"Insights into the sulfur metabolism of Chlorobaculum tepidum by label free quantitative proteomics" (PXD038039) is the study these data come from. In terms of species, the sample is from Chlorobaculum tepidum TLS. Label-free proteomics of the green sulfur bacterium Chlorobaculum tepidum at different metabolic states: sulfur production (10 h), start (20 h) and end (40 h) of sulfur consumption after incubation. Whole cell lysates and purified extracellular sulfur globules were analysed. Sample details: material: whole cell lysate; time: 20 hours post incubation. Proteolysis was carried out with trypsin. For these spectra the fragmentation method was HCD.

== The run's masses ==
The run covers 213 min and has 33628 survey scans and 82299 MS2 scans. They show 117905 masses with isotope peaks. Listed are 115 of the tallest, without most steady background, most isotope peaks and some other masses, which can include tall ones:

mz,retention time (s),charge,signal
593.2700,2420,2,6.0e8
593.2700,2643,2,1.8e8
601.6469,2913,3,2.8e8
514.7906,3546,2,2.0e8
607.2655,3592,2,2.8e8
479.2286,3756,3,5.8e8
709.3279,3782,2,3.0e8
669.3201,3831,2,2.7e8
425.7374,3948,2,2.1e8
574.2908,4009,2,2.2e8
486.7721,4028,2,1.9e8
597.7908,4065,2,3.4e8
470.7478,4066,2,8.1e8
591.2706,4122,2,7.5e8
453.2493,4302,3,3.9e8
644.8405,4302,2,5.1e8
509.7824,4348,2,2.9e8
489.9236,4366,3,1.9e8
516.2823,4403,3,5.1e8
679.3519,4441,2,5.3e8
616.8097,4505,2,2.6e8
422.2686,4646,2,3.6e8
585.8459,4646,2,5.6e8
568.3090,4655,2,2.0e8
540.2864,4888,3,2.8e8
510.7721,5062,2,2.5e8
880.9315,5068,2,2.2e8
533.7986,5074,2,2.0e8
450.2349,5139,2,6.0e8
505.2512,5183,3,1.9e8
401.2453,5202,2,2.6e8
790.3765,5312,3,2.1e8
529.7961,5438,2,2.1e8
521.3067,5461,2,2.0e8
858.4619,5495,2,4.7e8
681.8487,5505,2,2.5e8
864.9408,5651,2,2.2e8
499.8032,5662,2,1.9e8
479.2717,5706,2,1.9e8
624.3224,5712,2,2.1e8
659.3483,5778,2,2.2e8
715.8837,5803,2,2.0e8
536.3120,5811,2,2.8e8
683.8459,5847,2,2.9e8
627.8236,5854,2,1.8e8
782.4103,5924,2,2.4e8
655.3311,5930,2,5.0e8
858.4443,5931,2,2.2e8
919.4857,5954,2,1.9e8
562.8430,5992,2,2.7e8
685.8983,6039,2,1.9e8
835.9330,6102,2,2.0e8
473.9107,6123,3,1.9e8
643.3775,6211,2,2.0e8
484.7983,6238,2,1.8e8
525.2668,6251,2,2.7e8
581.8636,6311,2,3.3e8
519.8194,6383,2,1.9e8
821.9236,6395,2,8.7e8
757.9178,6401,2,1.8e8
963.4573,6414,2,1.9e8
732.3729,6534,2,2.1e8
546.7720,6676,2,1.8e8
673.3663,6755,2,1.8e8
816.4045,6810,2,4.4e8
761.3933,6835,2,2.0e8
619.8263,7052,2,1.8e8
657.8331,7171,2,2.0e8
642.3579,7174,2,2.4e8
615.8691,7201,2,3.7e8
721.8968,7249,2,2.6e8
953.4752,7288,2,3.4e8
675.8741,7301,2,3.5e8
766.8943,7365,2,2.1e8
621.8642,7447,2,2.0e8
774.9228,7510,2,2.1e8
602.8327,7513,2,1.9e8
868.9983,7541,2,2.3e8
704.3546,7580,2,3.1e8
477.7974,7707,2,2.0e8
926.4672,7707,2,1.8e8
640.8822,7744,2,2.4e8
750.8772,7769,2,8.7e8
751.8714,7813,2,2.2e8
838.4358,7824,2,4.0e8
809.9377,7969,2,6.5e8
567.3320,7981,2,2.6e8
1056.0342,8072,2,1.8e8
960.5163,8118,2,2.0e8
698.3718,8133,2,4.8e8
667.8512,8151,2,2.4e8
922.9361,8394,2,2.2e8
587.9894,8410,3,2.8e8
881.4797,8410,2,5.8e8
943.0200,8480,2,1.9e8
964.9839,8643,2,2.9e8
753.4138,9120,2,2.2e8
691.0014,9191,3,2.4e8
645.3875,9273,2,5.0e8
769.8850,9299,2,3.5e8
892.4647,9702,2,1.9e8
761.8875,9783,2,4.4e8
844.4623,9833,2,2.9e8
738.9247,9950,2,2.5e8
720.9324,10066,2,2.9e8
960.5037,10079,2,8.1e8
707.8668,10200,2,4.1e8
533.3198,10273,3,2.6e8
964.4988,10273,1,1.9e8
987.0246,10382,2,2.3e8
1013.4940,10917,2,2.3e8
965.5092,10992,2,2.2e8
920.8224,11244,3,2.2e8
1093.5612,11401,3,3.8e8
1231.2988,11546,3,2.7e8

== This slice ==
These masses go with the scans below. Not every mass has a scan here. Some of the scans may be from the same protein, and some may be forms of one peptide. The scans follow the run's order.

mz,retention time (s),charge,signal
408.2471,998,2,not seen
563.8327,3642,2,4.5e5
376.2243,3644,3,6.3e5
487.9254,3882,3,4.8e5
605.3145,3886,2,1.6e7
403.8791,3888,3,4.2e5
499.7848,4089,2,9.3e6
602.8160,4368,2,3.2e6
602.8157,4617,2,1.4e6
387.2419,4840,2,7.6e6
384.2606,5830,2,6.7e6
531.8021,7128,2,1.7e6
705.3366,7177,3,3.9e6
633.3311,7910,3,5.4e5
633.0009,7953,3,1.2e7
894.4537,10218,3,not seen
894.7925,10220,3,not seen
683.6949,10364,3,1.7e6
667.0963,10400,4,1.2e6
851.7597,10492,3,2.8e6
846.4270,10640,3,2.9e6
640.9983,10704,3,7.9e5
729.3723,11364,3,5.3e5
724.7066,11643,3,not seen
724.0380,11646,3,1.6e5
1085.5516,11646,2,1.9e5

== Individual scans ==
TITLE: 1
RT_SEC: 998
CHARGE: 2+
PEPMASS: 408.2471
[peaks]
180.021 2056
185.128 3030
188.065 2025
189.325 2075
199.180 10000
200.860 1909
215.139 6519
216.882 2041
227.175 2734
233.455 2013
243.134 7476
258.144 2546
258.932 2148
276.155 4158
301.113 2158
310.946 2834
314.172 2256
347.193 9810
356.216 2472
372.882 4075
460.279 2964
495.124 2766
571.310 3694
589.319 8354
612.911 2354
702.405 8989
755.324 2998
Ion assignments: y2 +EK 276.155, y3 +A 347.193, y4 +I 460.279, y5 +E 589.319, y6 +L 702.405, b2 +IL 227.175, b3 +E 356.216, y2-H2O 258.144, y5-H2O 571.310, a2 199.180, int(IA) 185.128, int(LE-CO) 215.139, int(LE) 243.134, int(EIA) 314.172
Plausible peptides:
* ILEIAEK [50%]
* LLEIAEK [50%]
Mass alone cannot separate the I and L versions.

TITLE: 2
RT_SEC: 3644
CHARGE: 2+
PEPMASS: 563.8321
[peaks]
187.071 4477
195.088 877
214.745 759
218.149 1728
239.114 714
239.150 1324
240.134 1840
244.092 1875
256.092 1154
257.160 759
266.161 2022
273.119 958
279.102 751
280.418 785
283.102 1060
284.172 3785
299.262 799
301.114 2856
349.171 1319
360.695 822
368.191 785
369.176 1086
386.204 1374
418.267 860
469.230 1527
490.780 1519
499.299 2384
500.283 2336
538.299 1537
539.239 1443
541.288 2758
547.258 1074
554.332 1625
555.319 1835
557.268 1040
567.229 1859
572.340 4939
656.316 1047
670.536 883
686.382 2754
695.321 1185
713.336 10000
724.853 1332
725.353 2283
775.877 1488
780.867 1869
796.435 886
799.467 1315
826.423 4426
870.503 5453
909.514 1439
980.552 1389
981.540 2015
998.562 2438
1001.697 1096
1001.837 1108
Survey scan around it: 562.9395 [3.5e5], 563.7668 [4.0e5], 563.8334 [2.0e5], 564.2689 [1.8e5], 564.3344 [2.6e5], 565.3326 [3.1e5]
Ion assignments: y2 +AK 218.149, y4 +SL 418.267, y6 +PG 572.340, y7 +N 686.382, y8 +L 799.467, y9 +A 870.503, y10 +Q 998.562, b2 +KQ 257.160, b5 +ALN 555.319, b8 +PGS 796.435, b9 +L 909.514, b10 +A 980.552, b10^2+ 490.780, y6-H2O 554.332, y10-NH3 981.540, b2-H2O 239.150, b2-NH3 240.134, b5-NH3 538.299
Plausible peptides:
* KQALNPGSLAK [99%]

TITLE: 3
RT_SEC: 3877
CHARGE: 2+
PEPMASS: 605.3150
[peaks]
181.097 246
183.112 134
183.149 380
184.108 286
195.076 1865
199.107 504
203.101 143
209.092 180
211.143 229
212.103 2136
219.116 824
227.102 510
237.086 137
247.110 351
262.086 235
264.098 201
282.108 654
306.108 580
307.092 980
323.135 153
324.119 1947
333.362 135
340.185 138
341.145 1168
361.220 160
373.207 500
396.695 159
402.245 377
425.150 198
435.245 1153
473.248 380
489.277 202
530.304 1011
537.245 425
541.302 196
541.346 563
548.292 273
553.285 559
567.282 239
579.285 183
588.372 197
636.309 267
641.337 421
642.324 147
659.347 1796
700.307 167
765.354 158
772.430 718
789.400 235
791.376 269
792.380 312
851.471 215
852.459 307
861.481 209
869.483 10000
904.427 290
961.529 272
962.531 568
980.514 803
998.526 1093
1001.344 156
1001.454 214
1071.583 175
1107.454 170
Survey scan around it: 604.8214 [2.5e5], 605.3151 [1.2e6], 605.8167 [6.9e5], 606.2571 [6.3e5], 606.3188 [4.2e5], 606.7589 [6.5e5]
Ion assignments: y3 +NLR 402.245, y4 +Q 530.304, y5 +E 659.347, y6 +I 772.430, y7 +P 869.483, y7^2+ 435.245, y8 +E 998.526, y9^2+ +P 548.292, b2 +NP 212.103, b3 +E 341.145, y5-H2O 641.337, y5-NH3 642.324, y7-H2O 851.471, y7-NH3 852.459, y8-H2O 980.514, b2-NH3 195.076, b3-H2O 323.135, b3-NH3 324.119, a2 184.108, int(PI-CO) 183.149, int(PE-CO) 199.107, int(PE-H2O) 209.092, int(PI) 211.143, int(PE) 227.102, int(EPI) 340.185
Plausible peptides:
* NPEPIEQNLR [99%]

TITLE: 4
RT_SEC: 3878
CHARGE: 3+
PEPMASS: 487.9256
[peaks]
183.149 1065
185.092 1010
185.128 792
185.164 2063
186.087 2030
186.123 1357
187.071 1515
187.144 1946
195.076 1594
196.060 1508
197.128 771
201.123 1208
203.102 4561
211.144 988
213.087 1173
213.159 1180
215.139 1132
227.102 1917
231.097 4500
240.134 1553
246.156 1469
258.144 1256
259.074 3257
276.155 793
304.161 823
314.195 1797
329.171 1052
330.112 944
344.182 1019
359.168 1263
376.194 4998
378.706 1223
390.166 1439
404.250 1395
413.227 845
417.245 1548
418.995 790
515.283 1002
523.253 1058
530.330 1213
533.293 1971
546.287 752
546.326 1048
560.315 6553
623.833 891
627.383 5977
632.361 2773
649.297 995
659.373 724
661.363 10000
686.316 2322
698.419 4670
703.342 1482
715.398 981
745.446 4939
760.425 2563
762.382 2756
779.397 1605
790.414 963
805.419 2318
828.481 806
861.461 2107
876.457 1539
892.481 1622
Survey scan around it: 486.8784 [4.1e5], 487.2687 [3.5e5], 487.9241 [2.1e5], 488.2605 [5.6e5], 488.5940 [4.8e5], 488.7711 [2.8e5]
Ion assignments: y2 +EK 276.155, y3 +K 404.250, y6 +EVM(ox) 779.397, y7 +I 892.481, y6-CH4SO 715.398, y6-NH3 762.382, y7-CH4SO 828.481, a3 258.144
Plausible peptides:
* VGEANVIEVM(ox)KEK [90%]
Further peaks fit a co-eluting peptide: EM(ox)APLIER/2 at m/z 487.75, with y2 304.161, y3 417.245, y4 530.330, y5 627.383, y6 698.419

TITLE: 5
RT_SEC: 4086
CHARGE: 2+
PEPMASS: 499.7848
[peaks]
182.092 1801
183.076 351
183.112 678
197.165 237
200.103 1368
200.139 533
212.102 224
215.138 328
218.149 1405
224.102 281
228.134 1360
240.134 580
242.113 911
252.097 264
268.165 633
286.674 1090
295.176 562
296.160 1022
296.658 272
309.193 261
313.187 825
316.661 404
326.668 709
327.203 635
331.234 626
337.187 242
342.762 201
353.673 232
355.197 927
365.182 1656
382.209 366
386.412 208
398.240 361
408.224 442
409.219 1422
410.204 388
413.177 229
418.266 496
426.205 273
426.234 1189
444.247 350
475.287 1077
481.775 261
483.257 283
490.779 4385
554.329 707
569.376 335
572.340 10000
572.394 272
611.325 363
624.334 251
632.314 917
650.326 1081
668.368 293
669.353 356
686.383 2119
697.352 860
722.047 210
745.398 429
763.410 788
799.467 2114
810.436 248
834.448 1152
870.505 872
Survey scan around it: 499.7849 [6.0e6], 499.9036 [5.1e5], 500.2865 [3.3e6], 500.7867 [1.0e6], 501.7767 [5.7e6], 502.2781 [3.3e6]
Relative to scan 2, the neutral mass is about 128.09 Da lighter. The peaks in common include scan 2's y2, y4, y6, y7, y8 and y9.
Ion assignments: y2 +AK 218.149, y3 +L 331.234, y4 +S 418.266, y5 +G 475.287, y6 +P 572.340, y6^2+ 286.674, y7 +N 686.383, y8 +L 799.467, y9 +A 870.505, b2 +QA 200.103, b3 +L 313.187, y2-H2O 200.139, y6-H2O 554.329, y7-H2O 668.368, y7-NH3 669.353, b2-H2O 182.092, b2-NH3 183.076, b3-H2O 295.176, b3-NH3 296.160, b4-H2O 409.219, b4-NH3 410.204, b7-H2O 650.326, b8-H2O 763.410, b9-H2O 834.448, parent-H2O^2+ 490.779, int(NP) 212.102, int(PGS-H2O) 224.102, int(LN) 228.134, int(PGS) 242.113, int(PGSL) 355.197, int(LNPG) 382.209, int(PGSLA) 426.234
Plausible peptides:
* QALNPGSLAK [99%]

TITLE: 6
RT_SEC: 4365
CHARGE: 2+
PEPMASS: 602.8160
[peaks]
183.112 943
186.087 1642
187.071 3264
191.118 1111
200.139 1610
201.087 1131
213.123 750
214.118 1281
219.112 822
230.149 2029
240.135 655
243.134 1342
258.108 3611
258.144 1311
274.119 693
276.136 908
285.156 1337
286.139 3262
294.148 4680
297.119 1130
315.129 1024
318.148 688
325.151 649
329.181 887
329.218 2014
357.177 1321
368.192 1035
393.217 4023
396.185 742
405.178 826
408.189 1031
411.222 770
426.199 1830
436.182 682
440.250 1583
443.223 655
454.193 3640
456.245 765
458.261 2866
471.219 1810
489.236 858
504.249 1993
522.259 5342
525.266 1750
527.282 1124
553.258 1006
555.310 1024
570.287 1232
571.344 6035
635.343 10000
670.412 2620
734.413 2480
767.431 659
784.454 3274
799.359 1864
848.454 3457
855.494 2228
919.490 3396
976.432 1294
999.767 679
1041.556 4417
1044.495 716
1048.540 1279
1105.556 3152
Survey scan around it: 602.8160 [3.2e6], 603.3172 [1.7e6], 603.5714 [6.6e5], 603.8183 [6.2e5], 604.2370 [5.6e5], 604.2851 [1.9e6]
Ion assignments: y2 +M(ox)K 294.148, y3 +V 393.217, y4 +E 522.259, y5 +I 635.343, y6 +V 734.413, y7 +N 848.454, y8 +A 919.490, y9 +E 1048.540, y10 +G 1105.556, b3 +VGE 286.139, b4 +A 357.177, b5 +N 471.219, b6 +V 570.287, y2-CH4SO 230.149, y2-H2O 276.136, y3-CH4SO 329.218, y4-CH4SO 458.261, y4-H2O 504.249, y5-CH4SO 571.344, y6-CH4SO 670.412, y7-CH4SO 784.454, y8-CH4SO 855.494, y10-CH4SO 1041.556, b5-NH3 454.193, b6-NH3 553.258, a3 258.144, a4 329.181, a5 443.223, int(AN) 186.087, int(GE) 187.071, int(EA) 201.087, int(NV) 214.118, int(IE) 243.134, int(GEA) 258.108, int(ANV) 285.156, int(EAN-H2O) 297.119, int(EAN) 315.129, int(NVIE) 456.245, int(IEVM(ox)) 489.236
Plausible peptides:
* VGEANVIEVM(ox)K [99%]

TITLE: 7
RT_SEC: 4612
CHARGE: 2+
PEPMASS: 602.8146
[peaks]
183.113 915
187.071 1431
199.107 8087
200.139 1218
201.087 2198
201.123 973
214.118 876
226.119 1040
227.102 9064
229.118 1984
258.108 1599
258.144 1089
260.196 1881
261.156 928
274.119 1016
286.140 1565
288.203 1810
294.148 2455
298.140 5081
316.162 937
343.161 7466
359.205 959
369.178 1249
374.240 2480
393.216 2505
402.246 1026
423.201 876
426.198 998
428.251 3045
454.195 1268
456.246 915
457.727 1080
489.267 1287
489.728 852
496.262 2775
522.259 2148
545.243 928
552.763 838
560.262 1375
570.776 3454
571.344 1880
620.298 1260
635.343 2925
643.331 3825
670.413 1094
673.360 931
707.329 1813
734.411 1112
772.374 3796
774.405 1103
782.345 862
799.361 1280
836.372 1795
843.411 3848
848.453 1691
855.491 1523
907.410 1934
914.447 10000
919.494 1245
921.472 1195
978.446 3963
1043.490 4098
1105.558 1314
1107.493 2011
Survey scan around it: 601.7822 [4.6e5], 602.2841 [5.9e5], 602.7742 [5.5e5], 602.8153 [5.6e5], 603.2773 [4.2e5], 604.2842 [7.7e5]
Same precursor as scan 6, but 4 min later. Shared peaks include scan 6's y2, y3, y4, y5, y6, y7, y8 and y10.
Ion assignments: y2 +M(ox)K 294.148, y3 +V 393.216, y4 +E 522.259, y5 +I 635.343, y6 +V 734.411, y7 +N 848.453, y8 +A 919.494, y10 +GE 1105.558, b3 +VGE 286.140, y5-CH4SO 571.344, y6-CH4SO 670.413, y8-CH4SO 855.491, b5-NH3 454.195, a3 258.144
Plausible peptides:
* VGEANVIEVM(ox)K [90%]

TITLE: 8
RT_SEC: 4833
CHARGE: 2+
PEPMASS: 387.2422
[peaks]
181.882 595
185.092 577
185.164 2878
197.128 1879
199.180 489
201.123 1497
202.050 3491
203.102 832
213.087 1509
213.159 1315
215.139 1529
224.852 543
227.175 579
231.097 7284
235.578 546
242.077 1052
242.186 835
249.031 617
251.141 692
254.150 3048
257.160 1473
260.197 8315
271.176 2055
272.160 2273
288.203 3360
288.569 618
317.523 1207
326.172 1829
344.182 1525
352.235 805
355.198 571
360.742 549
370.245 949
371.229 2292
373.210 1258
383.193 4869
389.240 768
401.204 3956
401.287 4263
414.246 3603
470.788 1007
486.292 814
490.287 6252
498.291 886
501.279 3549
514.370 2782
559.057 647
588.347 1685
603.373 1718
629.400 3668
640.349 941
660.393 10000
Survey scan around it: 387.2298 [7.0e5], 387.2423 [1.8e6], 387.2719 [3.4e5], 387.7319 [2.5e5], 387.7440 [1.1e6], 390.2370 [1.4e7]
Ion assignments: y2 +IK 260.197, y3 +E 389.240, y4 +T 490.287, y5 +I 603.373, y6 +G 660.393, y2-H2O 242.186, y3-H2O 371.229, int(GIT-H2O) 254.150, int(GIT) 272.160, int(ITE-H2O) 326.172, int(ITE) 344.182, int(GITE) 401.204
Plausible peptides:
* LGITEIK [90%]

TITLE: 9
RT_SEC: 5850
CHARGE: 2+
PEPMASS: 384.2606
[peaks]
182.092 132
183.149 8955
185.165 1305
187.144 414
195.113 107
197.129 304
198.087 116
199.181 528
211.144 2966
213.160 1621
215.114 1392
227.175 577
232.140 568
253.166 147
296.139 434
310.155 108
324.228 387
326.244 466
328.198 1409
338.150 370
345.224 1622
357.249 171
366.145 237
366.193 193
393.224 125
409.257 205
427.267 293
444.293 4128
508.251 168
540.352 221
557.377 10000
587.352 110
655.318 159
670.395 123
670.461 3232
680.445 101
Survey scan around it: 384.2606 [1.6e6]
Ion assignments: y2 +GR 232.140, y3 +I 345.224, y4 +V 444.293, y5 +I 557.377, y6 +I 670.461, b2 +PI 211.144, b3 +I 324.228, y2-NH3 215.114, y3-NH3 328.198, y4-NH3 427.267, y5-NH3 540.352, a2 183.149, int(IV-CO) 185.165, int(II-CO) 199.181, int(IV) 213.160, int(II) 227.175, int(IIV) 326.244
Plausible peptides:
* PIIVIGR [99%]

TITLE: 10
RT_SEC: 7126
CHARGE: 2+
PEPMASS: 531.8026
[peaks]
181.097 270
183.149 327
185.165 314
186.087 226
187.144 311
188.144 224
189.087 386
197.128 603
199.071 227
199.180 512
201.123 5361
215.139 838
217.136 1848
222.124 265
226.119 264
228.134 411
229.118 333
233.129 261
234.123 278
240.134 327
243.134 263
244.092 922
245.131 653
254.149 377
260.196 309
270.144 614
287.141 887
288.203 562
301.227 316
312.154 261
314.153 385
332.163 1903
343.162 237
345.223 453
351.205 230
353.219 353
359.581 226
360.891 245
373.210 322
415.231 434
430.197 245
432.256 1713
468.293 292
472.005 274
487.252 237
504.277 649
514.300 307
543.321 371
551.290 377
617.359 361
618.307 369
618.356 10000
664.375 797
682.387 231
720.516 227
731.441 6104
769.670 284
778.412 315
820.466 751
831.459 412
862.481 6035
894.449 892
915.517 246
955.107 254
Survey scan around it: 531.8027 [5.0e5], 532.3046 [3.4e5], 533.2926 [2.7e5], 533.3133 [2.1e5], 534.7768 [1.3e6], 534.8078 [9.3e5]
Ion assignments: y2 +IR 288.203, y3 +G 345.223, y4 +S 432.256, y6 +SV 618.356, y7 +I 731.441, y8 +M 862.481, b2 +SL 201.123, b3 +M 332.163, y4-NH3 415.231, y5-NH3 514.300, b3-H2O 314.153, int(LM-CO) 217.136, int(LM) 245.131
Plausible peptides:
* SLMISVSGIR [99%]

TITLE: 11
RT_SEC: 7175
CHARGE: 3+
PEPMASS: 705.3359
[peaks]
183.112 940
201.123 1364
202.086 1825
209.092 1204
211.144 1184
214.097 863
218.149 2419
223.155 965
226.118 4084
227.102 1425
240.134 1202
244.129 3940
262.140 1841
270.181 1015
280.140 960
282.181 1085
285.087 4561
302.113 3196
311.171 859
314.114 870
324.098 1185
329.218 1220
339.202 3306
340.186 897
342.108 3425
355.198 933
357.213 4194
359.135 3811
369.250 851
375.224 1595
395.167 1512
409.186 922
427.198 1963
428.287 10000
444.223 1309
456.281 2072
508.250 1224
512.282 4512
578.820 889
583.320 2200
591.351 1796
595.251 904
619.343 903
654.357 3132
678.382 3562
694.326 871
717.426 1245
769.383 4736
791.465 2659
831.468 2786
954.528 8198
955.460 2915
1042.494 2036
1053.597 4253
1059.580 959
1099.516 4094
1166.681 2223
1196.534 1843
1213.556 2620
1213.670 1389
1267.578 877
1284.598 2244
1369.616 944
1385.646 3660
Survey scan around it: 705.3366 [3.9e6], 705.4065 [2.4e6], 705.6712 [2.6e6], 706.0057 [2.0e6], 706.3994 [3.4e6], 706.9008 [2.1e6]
Ion assignments: y2 +DK 262.140, y3 +I 375.224, y4 +H 512.282, y5 +A 583.320, y6 +A 654.357, y7 +D 769.383, y8 +W 955.460, y9 +S 1042.494, y10 +G 1099.516, y11 +N 1213.556, y12 +A 1284.598, y13 +T 1385.646, b2 +WD 302.113, b3 +G 359.135, y2-H2O 244.129, y3-H2O 357.213, y11-NH3 1196.534, y12-NH3 1267.578, int(AAH) 280.140, int(DAAH) 395.167
Plausible peptides:
* WDGIGTVTANGSWDAAHIDK [99%]

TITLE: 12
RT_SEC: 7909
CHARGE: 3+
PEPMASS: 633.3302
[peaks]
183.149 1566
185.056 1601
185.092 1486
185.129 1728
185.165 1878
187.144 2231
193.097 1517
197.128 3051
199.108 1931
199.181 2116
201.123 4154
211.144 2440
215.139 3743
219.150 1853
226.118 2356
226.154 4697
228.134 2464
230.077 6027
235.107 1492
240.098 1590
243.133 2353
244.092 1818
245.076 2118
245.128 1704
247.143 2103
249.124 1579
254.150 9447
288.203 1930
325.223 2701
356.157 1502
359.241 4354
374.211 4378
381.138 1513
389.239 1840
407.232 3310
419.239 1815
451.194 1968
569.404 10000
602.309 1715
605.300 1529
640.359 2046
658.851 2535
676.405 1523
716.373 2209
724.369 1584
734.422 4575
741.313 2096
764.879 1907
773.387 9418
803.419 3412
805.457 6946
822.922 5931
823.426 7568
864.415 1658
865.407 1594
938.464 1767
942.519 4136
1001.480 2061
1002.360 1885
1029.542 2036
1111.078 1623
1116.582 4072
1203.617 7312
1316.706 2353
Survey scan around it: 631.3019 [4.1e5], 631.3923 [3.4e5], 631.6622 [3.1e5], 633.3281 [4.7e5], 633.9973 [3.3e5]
Ion assignments: y3 +IAR 359.241, y6 +LFD 734.422, y7 +A 805.457, y8 +H 942.519, y9 +S 1029.542, y10 +S 1116.582, y11 +S 1203.617, y11^2+ 602.309, y12 +L 1316.706, y12^2+ 658.851, y13^2+ +N(deam) 716.373, y14^2+ +N 773.387, y15^2+ +V 822.922, b3 +GPV 254.150, y14-NH3^2+ 764.879, b10-H2O 938.464, a3 226.154, y15^2+ isotope 823.426
Plausible peptides:
* GPVVNN(deam)LSSSHALFDIAR [80%]
* GPVVN(deam)NLSSSHALFDIAR [15%]
Positional isomers that this scan does not fully resolve.

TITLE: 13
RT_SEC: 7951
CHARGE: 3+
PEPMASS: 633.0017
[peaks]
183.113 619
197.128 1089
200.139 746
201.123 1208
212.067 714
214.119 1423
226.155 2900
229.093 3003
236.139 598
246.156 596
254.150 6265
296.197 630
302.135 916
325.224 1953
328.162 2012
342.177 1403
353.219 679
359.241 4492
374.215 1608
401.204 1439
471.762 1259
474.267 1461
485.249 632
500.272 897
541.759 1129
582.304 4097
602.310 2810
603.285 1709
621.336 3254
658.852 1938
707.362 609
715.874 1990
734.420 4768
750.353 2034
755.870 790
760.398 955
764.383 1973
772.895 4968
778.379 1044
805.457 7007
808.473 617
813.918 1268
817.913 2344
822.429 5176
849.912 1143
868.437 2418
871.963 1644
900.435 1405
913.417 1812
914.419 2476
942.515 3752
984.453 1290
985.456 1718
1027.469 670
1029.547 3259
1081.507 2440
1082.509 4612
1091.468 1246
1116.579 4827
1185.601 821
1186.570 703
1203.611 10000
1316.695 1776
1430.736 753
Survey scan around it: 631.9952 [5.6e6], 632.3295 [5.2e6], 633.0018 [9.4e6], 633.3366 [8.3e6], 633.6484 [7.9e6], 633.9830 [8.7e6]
Ion assignments: y2 +AR 246.156, y3 +I 359.241, y4 +D 474.267, y5 +F 621.336, y6 +L 734.420, y7 +A 805.457, y8 +H 942.515, y8^2+ 471.762, y9 +S 1029.547, y10 +S 1116.579, y11 +S 1203.611, y11^2+ 602.310, y12 +L 1316.695, y12^2+ 658.852, y13 +N 1430.736, y13^2+ 715.874, y14^2+ +N 772.895, y15^2+ +V 822.429, y16^2+ +V 871.963, b3 +GPV 254.150, b4 +V 353.219, y11-H2O 1185.601, y13-NH3^2+ 707.362, y15-NH3^2+ 813.918, b3-H2O 236.139, b16-NH3^2+ 817.913, a3 226.155, a4 325.224, int(PV) 197.128, int(VN) 214.119, int(NN) 229.093, int(PVV) 296.197, int(VNN) 328.162, int(NNL) 342.177
Plausible peptides:
* GPVVNNLSSSHALFDIAR [99%]
Further peaks fit a co-eluting peptide: VTDIM(ox)RDEDLLPFYR/3 at m/z 633.65, with b2 201.123, y3 485.249, y4 582.304, y6 808.473, b9 1091.468

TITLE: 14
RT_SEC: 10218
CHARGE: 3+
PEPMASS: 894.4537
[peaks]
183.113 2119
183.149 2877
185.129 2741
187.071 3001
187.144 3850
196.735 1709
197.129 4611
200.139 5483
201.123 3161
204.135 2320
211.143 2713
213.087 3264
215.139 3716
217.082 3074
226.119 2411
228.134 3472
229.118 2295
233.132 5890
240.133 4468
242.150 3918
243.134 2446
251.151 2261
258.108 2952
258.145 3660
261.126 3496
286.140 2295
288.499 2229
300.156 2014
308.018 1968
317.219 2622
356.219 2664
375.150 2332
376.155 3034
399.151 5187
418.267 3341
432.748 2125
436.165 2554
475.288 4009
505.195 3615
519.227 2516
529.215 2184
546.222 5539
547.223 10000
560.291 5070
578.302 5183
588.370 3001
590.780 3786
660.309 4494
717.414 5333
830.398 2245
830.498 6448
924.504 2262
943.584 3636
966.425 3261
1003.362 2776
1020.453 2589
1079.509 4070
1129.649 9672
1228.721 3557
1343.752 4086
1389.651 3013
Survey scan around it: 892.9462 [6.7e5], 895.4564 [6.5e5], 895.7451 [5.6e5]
Ion assignments: y4 475.288, y5 +I 588.370, y6 +E 717.414, y7 +L 830.498, y8 +L 943.584, y10 +GE 1129.649, y11 +V 1228.721, y12 +D 1343.752, b2 +M(ox)L 261.126, b3 +D 376.155, b4 +E 505.195, b8 966.425, b9 +L 1079.509, b10^2+ +T 590.780, b2-CH4SO 197.129, b13-CH4SO 1389.651, a2 233.132, int(VGE) 286.140, int(GEL) 300.156, int(ELL) 356.219, int(TASD) 375.150
Plausible peptides:
* M(ox)LDEKGEFLTASDVGELLEIAEKK [99%]

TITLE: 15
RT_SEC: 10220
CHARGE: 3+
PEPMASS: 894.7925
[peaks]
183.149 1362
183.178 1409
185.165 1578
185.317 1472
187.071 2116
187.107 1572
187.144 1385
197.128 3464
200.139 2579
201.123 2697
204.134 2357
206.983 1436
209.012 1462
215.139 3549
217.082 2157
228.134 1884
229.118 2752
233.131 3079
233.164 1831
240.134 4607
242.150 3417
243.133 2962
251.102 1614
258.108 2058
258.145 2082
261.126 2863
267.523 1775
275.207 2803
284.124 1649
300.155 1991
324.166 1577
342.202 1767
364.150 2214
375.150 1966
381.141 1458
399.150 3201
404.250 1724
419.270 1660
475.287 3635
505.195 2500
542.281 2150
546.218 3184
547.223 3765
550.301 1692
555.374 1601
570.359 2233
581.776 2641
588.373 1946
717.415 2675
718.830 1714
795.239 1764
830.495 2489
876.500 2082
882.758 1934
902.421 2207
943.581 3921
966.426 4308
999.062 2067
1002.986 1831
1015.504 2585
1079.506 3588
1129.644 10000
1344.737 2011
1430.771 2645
Ion assignments: y2 +KK 275.207, y3 +E 404.250, y4 +A 475.287, y5 +I 588.373, y6 +E 717.415, y7 +L 830.495, y8 +L 943.581, y10 +GE 1129.644, y13 +SDV 1430.771, b2 +M(ox)L 261.126, b4 +DE 505.195, b8 966.426, b9 +L 1079.506, y5-H2O 570.359, b2-CH4SO 197.128, b8-CH4SO 902.421, b9-CH4SO 1015.504, b10-H2O^2+ 581.776, a2 233.131, int(GEL) 300.155, int(TASD) 375.150
Plausible peptides:
* M(ox)LDEKGEFLTASDVGELLEIAEKK via the M+1 peak [99%]

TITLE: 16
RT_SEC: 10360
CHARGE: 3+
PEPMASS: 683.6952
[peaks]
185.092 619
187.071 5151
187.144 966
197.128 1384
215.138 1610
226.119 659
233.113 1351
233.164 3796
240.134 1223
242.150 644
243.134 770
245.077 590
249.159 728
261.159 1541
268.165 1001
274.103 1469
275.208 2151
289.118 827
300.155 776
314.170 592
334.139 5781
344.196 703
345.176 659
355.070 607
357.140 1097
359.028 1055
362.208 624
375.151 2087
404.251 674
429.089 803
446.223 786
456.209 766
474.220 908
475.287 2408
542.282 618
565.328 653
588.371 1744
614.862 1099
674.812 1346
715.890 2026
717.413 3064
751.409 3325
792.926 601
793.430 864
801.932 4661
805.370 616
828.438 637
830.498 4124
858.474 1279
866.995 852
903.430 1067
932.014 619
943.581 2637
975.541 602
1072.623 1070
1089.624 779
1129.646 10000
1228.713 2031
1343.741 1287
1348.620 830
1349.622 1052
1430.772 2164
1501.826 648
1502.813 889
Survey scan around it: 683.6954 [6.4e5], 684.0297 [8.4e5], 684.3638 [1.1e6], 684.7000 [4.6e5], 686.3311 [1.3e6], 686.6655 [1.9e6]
Against scan 14, the neutral mass is about 632.28 Da lighter. The peaks in common include scan 14's y4, y5, y6, y7, y8, y10, y11 and y12.
Ion assignments: y2 +KK 275.208, y3 +E 404.251, y4 +A 475.287, y5 +I 588.371, y6 +E 717.413, y7 +L 830.498, y8 +L 943.581, y9 +E 1072.623, y10 +G 1129.646, y10^2+ 565.328, y11 +V 1228.713, y11^2+ 614.862, y12 +D 1343.741, y13 +S 1430.772, y13^2+ 715.890, y14^2+ +A 751.409, y15^2+ +T 801.932, y16^2+ +L 858.474, y17^2+ +F 932.014, b2 +GE 187.071, b3 +F 334.139, y15-H2O^2+ 792.926, int(LT-CO) 187.144, int(LT-H2O) 197.128, int(LT) 215.138, int(FL-CO) 233.164, int(EL) 243.134, int(FL) 261.159, int(ASD) 274.103, int(GEL) 300.155, int(EIA) 314.170, int(FLT-H2O) 344.196, int(FLT) 362.208, int(TASD) 375.151, y15-H2O^2+ isotope 793.430
Plausible peptides:
* GEFLTASDVGELLEIAEKK [99%]

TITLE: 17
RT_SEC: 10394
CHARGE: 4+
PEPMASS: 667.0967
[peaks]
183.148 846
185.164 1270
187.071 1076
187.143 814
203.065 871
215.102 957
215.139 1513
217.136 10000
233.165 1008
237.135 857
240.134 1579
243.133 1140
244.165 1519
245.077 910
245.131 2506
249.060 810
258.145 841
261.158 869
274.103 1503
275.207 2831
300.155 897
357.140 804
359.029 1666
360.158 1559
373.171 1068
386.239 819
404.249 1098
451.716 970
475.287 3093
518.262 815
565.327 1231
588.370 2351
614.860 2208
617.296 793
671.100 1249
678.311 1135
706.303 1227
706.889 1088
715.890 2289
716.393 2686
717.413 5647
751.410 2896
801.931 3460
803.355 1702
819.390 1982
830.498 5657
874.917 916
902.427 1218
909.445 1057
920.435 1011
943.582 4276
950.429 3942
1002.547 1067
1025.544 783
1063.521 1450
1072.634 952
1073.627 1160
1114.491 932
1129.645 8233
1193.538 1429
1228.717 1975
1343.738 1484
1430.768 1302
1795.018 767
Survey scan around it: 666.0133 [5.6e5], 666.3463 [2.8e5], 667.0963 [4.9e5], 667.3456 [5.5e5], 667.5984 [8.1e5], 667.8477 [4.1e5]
Compared with scan 14, this peptide measures about 15.98 Da lighter. The peaks in common include scan 14's y4, y5, y6, y7, y8, y10, y11 and y12. Shifted by that mass: that scan's b8 to 950.429, b9 to 1063.521.
Ion assignments: y2 +KK 275.207, y3 +E 404.249, y4 +A 475.287, y5 +I 588.370, y6 +E 717.413, y7 +L 830.498, y8 +L 943.582, y10 +GE 1129.645, y10^2+ 565.327, y11 +V 1228.717, y11^2+ 614.860, y12 +D 1343.738, y13 +S 1430.768, y13^2+ 715.890, y14^2+ +A 751.410, y15^2+ +T 801.931, b2 +ML 245.131, b3 +D 360.158, b5 +EK 617.296, b7 +GE 803.355, b8 +F 950.429, b9 +L 1063.521, y3-H2O 386.239, y13-H2O^2+ 706.889, a2 217.136, int(GE) 187.071, int(LT-CO) 187.143, int(SD) 203.065, int(DV) 215.102, int(LT) 215.139, int(FL-CO) 233.165, int(EK-H2O) 240.134, int(EL) 243.133, int(DE) 245.077, int(EK) 258.145, int(FL) 261.158, int(ASD) 274.103, int(GEL) 300.155, int(DEK) 373.171, y13^2+ isotope 716.393
Plausible peptides:
* MLDEKGEFLTASDVGELLEIAEKK [99%]

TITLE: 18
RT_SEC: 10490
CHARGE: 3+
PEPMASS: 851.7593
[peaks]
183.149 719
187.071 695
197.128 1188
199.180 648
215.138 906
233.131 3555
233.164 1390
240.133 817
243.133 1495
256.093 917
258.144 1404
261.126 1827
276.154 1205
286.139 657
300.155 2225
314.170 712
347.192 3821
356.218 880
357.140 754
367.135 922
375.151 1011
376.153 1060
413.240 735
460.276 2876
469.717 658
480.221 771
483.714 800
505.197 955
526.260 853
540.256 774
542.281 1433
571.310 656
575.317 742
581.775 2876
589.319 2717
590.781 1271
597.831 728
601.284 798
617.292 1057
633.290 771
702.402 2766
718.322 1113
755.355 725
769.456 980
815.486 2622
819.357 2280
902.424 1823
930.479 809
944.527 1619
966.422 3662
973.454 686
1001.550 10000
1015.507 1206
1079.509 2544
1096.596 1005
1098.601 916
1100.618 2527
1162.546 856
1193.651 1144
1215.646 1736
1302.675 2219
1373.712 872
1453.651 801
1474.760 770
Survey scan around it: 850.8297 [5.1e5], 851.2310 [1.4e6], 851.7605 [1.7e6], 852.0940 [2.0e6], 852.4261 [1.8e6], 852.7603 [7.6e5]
Compared with scan 14, the neutral mass is about 128.08 Da lighter. The peaks in common include that scan's b2, b3, b4, b8, b9 and b10^2+. Shifted by that mass: that scan's y5 to 460.276 (y4 here), y6 to 589.319 (y5 here), y7 to 702.402 (y6 here), y8 to 815.486 (y7 here), y10 to 1001.550 (y9 here).
Ion assignments: y2 +EK 276.154, y3 +A 347.192, y4 +I 460.276, y5 +E 589.319, y6 +L 702.402, y7 +L 815.486, y8 +E 944.527, y9 +G 1001.550, y10 +V 1100.618, y11 +D 1215.646, y12 +S 1302.675, y13 +A 1373.712, y14 +T 1474.760, b2 +M(ox)L 261.126, b3 +D 376.153, b4 +E 505.197, b5 +K 633.290, b7 +GE 819.357, b8 +F 966.422, b8^2+ 483.714, b9 +L 1079.509, b9^2+ 540.256, b10^2+ +T 590.781, b13 +ASD 1453.651, y2-H2O 258.144, y5-H2O 571.310, b2-CH4SO 197.128, b7-CH4SO 755.355, b8-CH4SO 902.424, b9-CH4SO 1015.507, b10-H2O 1162.546, b10-H2O^2+ 581.775, b11-H2O^2+ 617.292, b13-H2O^2+ 718.322, a2 233.131, int(GE) 187.071, int(LT) 215.138, int(EL) 243.133, int(VGE) 286.139, int(GEL) 300.155, int(EIA) 314.170, int(ELL) 356.218, int(TASD) 375.151, int(GELL) 413.240
Plausible peptides:
* M(ox)LDEKGEFLTASDVGELLEIAEK [99%]

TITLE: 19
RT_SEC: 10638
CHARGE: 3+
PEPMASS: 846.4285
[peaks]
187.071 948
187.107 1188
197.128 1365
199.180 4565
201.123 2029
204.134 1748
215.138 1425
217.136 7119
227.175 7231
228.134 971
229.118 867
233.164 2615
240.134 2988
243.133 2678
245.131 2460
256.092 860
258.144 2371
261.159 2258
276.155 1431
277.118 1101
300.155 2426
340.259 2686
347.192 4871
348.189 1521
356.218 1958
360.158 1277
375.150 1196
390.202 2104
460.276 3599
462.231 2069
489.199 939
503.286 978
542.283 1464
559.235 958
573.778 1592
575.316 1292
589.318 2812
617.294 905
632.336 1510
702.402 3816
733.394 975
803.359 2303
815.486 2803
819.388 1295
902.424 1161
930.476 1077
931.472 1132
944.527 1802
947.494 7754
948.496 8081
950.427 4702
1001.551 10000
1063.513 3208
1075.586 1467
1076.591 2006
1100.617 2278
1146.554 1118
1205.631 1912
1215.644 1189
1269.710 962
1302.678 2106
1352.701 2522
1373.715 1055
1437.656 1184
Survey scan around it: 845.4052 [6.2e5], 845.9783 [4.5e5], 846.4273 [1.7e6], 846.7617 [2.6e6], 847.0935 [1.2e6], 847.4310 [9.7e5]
Relative to scan 18, this peptide measures about 15.99 Da lighter. Recurring here: scan 18's y6, y7, y8, y9, y10, y11, y12 and y13. Shifted by that mass: scan 18's b2 to 245.131, b3 to 360.158, b4 to 489.199, b5 to 617.294, b7 to 803.359.
Ion assignments: y2 +EK 276.155, y3 +A 347.192, y4 +I 460.276, y5 +E 589.318, y6 +L 702.402, y7 +L 815.486, y8 +E 944.527, y9 +G 1001.551, y10 +V 1100.617, y11 +D 1215.644, y12 +S 1302.678, y13 +A 1373.715, b2 +ML 245.131, b3 +D 360.158, b4 +E 489.199, b5 +K 617.294, b7 +GE 803.359, b8 +F 950.427, b9 +L 1063.513, b13 1437.656, y2-H2O 258.144, b10-H2O 1146.554, b10-H2O^2+ 573.778, a2 217.136, int(GE) 187.071, int(LT-H2O) 197.128, int(LL-CO) 199.180, int(LD-CO) 201.123, int(LT) 215.138, int(LL) 227.175, int(LD) 229.118, int(FL-CO) 233.164, int(EL) 243.133, int(FL) 261.159, int(EF) 277.118, int(GEL) 300.155, int(ELL) 356.218, int(TASD) 375.150, int(EFL) 390.202, int(KGEF) 462.231
Plausible peptides:
* MLDEKGEFLTASDVGELLEIAEK [99%]

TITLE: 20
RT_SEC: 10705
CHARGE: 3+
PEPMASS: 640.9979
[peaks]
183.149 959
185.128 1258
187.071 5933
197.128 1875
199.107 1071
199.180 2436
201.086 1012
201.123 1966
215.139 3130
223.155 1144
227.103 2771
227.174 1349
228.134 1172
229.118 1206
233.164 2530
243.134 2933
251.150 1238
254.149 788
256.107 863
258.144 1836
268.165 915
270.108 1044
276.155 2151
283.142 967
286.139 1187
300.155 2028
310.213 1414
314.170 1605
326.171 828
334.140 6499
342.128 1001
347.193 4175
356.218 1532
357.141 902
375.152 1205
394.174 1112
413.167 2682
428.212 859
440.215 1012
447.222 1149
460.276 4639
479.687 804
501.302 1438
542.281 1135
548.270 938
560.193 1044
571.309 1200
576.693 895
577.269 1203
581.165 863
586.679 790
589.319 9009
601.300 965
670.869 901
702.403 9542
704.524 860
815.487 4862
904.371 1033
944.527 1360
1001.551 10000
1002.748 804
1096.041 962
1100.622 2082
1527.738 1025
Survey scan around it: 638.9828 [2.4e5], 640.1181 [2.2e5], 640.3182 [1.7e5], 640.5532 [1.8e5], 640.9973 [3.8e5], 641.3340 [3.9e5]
Relative to scan 16, the neutral mass is about 128.09 Da lighter. The peaks in common include that scan's b2 and b3. Moved by the same mass: scan 16's y3 to 276.155 (y2 here), y4 to 347.193 (y3 here), y5 to 460.276 (y4 here), y6 to 589.319 (y5 here), y7 to 702.403 (y6 here).
Ion assignments: y2 +EK 276.155, y3 +A 347.193, y4 +I 460.276, y5 +E 589.319, y6 +L 702.403, y7 +L 815.487, y8 +E 944.527, y9 +G 1001.551, y10 +V 1100.622, b2 +GE 187.071, b3 +F 334.140, b4 +L 447.222, b5 +T 548.270, y2-H2O 258.144, y5-H2O 571.309, b6-H2O 601.300, int(IA) 185.128, int(LT-H2O) 197.128, int(LL-CO) 199.180, int(AE) 201.086, int(LT) 215.139, int(LL) 227.174, int(EL) 243.134, int(VGE) 286.139, int(GEL) 300.155, int(EIA) 314.170, int(ELL) 356.218, int(TASD) 375.152
Plausible peptides:
* GEFLTASDVGELLEIAEK [99%]

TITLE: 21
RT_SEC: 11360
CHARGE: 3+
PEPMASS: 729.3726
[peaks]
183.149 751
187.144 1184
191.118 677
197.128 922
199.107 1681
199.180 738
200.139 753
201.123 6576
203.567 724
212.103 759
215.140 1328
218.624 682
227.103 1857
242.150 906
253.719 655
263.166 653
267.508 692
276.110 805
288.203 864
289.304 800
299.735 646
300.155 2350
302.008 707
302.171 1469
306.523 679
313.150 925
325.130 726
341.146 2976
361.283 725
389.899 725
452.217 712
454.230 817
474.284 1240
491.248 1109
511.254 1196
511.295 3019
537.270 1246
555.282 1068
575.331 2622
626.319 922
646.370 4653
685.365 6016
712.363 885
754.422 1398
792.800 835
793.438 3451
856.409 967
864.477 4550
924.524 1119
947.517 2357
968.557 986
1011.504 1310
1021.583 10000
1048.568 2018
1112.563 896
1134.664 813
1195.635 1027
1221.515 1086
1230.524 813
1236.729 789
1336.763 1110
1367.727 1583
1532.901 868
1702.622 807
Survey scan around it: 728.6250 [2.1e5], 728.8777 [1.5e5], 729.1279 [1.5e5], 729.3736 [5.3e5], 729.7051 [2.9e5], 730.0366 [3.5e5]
Ion assignments: y2 +IR 288.203, y3 +W 474.284, y4 +T 575.331, y5 +A 646.370, y6 +F 793.438, y7 +A 864.477, y8 +M(ox) 1011.504, y9 +T 1112.563, b2 +SL 201.123, b3 +T 302.171, y8-CH4SO 947.517, y10-CH4SO 1195.635, int(PEN) 341.146, int(PENL) 454.230, int(PENLT) 555.282, int(PENLTA) 626.319
Plausible peptides:
* SLTPENLTAFTM(ox)AFATWIR [99%]

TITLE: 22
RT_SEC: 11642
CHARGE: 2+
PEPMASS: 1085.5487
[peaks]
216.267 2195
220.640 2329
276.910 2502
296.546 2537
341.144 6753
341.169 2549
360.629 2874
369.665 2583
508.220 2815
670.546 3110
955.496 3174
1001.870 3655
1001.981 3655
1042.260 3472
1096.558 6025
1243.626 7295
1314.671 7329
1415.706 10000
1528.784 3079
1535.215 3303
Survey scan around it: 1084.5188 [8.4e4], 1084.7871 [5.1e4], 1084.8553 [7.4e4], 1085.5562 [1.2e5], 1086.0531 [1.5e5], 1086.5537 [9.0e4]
Ion assignments: y9 1096.558, y10 +F 1243.626, y11 +A 1314.671, y12 +T 1415.706, y13 +L 1528.784, int(PEN) 341.144
Plausible peptides:
* SLTPENLTAFTMAFATWIR [90%]

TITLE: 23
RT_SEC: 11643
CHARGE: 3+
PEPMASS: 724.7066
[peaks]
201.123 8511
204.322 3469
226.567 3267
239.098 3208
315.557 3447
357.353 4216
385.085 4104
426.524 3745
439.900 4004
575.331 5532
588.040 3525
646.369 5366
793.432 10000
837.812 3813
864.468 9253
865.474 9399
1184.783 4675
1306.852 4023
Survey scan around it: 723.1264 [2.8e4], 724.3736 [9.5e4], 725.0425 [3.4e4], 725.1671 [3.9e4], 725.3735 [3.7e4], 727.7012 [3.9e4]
Ion assignments: y4 575.331, y5 +A 646.369, y6 +F 793.432, y7 +A 864.468, b2 +SL 201.123, y7 isotope 865.474
Plausible peptides:
* SLTPENLTAFTMAFATWIR via the M+2 peak [90%]

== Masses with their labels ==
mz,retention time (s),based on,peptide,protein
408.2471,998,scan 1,ILEIAEK (I or L uncertain),Phosphoglucomutase/phosphomannomutase family protein (Q8KFR2)
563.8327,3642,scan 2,KQALNPGSLAK,Phosphoglucomutase/phosphomannomutase family protein (Q8KFR2)
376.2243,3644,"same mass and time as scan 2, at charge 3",KQALNPGSLAK,Phosphoglucomutase/phosphomannomutase family protein (Q8KFR2)
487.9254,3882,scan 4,VGEANVIEVM(ox)KEK,Phosphoglucomutase/phosphomannomutase family protein (Q8KFR2)
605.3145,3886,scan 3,NPEPIEQNLR,Phosphoglucomutase/phosphomannomutase family protein (Q8KFR2)
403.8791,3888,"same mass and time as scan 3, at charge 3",NPEPIEQNLR,Phosphoglucomutase/phosphomannomutase family protein (Q8KFR2)
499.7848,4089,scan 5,QALNPGSLAK,Phosphoglucomutase/phosphomannomutase family protein (Q8KFR2)
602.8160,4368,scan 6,VGEANVIEVM(ox)K,Phosphoglucomutase/phosphomannomutase family protein (Q8KFR2)
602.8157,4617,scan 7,VGEANVIEVM(ox)K,Phosphoglucomutase/phosphomannomutase family protein (Q8KFR2)
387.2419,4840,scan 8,LGITEIK,Phosphoglucomutase/phosphomannomutase family protein (Q8KFR2)
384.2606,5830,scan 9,PIIVIGR,Phosphoglucomutase/phosphomannomutase family protein (Q8KFR2)
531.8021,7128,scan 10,SLMISVSGIR,Phosphoglucomutase/phosphomannomutase family protein (Q8KFR2)
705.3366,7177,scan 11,WDGIGTVTANGSWDAAHIDK,Phosphoglucomutase/phosphomannomutase family protein (Q8KFR2)
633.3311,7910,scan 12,GPVVNN(deam)LSSSHALFDIAR (site uncertain),Phosphoglucomutase/phosphomannomutase family protein (Q8KFR2)
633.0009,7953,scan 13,GPVVNNLSSSHALFDIAR,Phosphoglucomutase/phosphomannomutase family protein (Q8KFR2)
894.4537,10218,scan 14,M(ox)LDEKGEFLTASDVGELLEIAEKK,Phosphoglucomutase/phosphomannomutase family protein (Q8KFR2)
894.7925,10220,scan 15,M(ox)LDEKGEFLTASDVGELLEIAEKK via the M+1 peak,Phosphoglucomutase/phosphomannomutase family protein (Q8KFR2)
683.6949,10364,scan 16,GEFLTASDVGELLEIAEKK,Phosphoglucomutase/phosphomannomutase family protein (Q8KFR2)
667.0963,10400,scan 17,MLDEKGEFLTASDVGELLEIAEKK,Phosphoglucomutase/phosphomannomutase family protein (Q8KFR2)
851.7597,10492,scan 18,M(ox)LDEKGEFLTASDVGELLEIAEK,Phosphoglucomutase/phosphomannomutase family protein (Q8KFR2)
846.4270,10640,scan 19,MLDEKGEFLTASDVGELLEIAEK,Phosphoglucomutase/phosphomannomutase family protein (Q8KFR2)
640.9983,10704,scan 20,GEFLTASDVGELLEIAEK,Phosphoglucomutase/phosphomannomutase family protein (Q8KFR2)
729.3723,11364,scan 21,SLTPENLTAFTM(ox)AFATWIR,Phosphoglucomutase/phosphomannomutase family protein (Q8KFR2)
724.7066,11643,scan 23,SLTPENLTAFTMAFATWIR via the M+2 peak,Phosphoglucomutase/phosphomannomutase family protein (Q8KFR2)
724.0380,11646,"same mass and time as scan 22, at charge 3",SLTPENLTAFTMAFATWIR,Phosphoglucomutase/phosphomannomutase family protein (Q8KFR2)
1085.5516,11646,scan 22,SLTPENLTAFTMAFATWIR,Phosphoglucomutase/phosphomannomutase family protein (Q8KFR2)

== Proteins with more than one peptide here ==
- Scans 1, 2, 3, 4, 5, 6, 7, 8, 9, 10, 11, 12, 13, 14, 15, 16, 17, 18, 19, 20, 21, 22 and 23: 16 peptides of Phosphoglucomutase/phosphomannomutase family protein (CT0260, Q8KFR2). These scans cover residues 2-11, 17-35, 38-55, 119-142, 149-168, 207-213, 226-235, 288-305 and 316-328 of its 476 residues.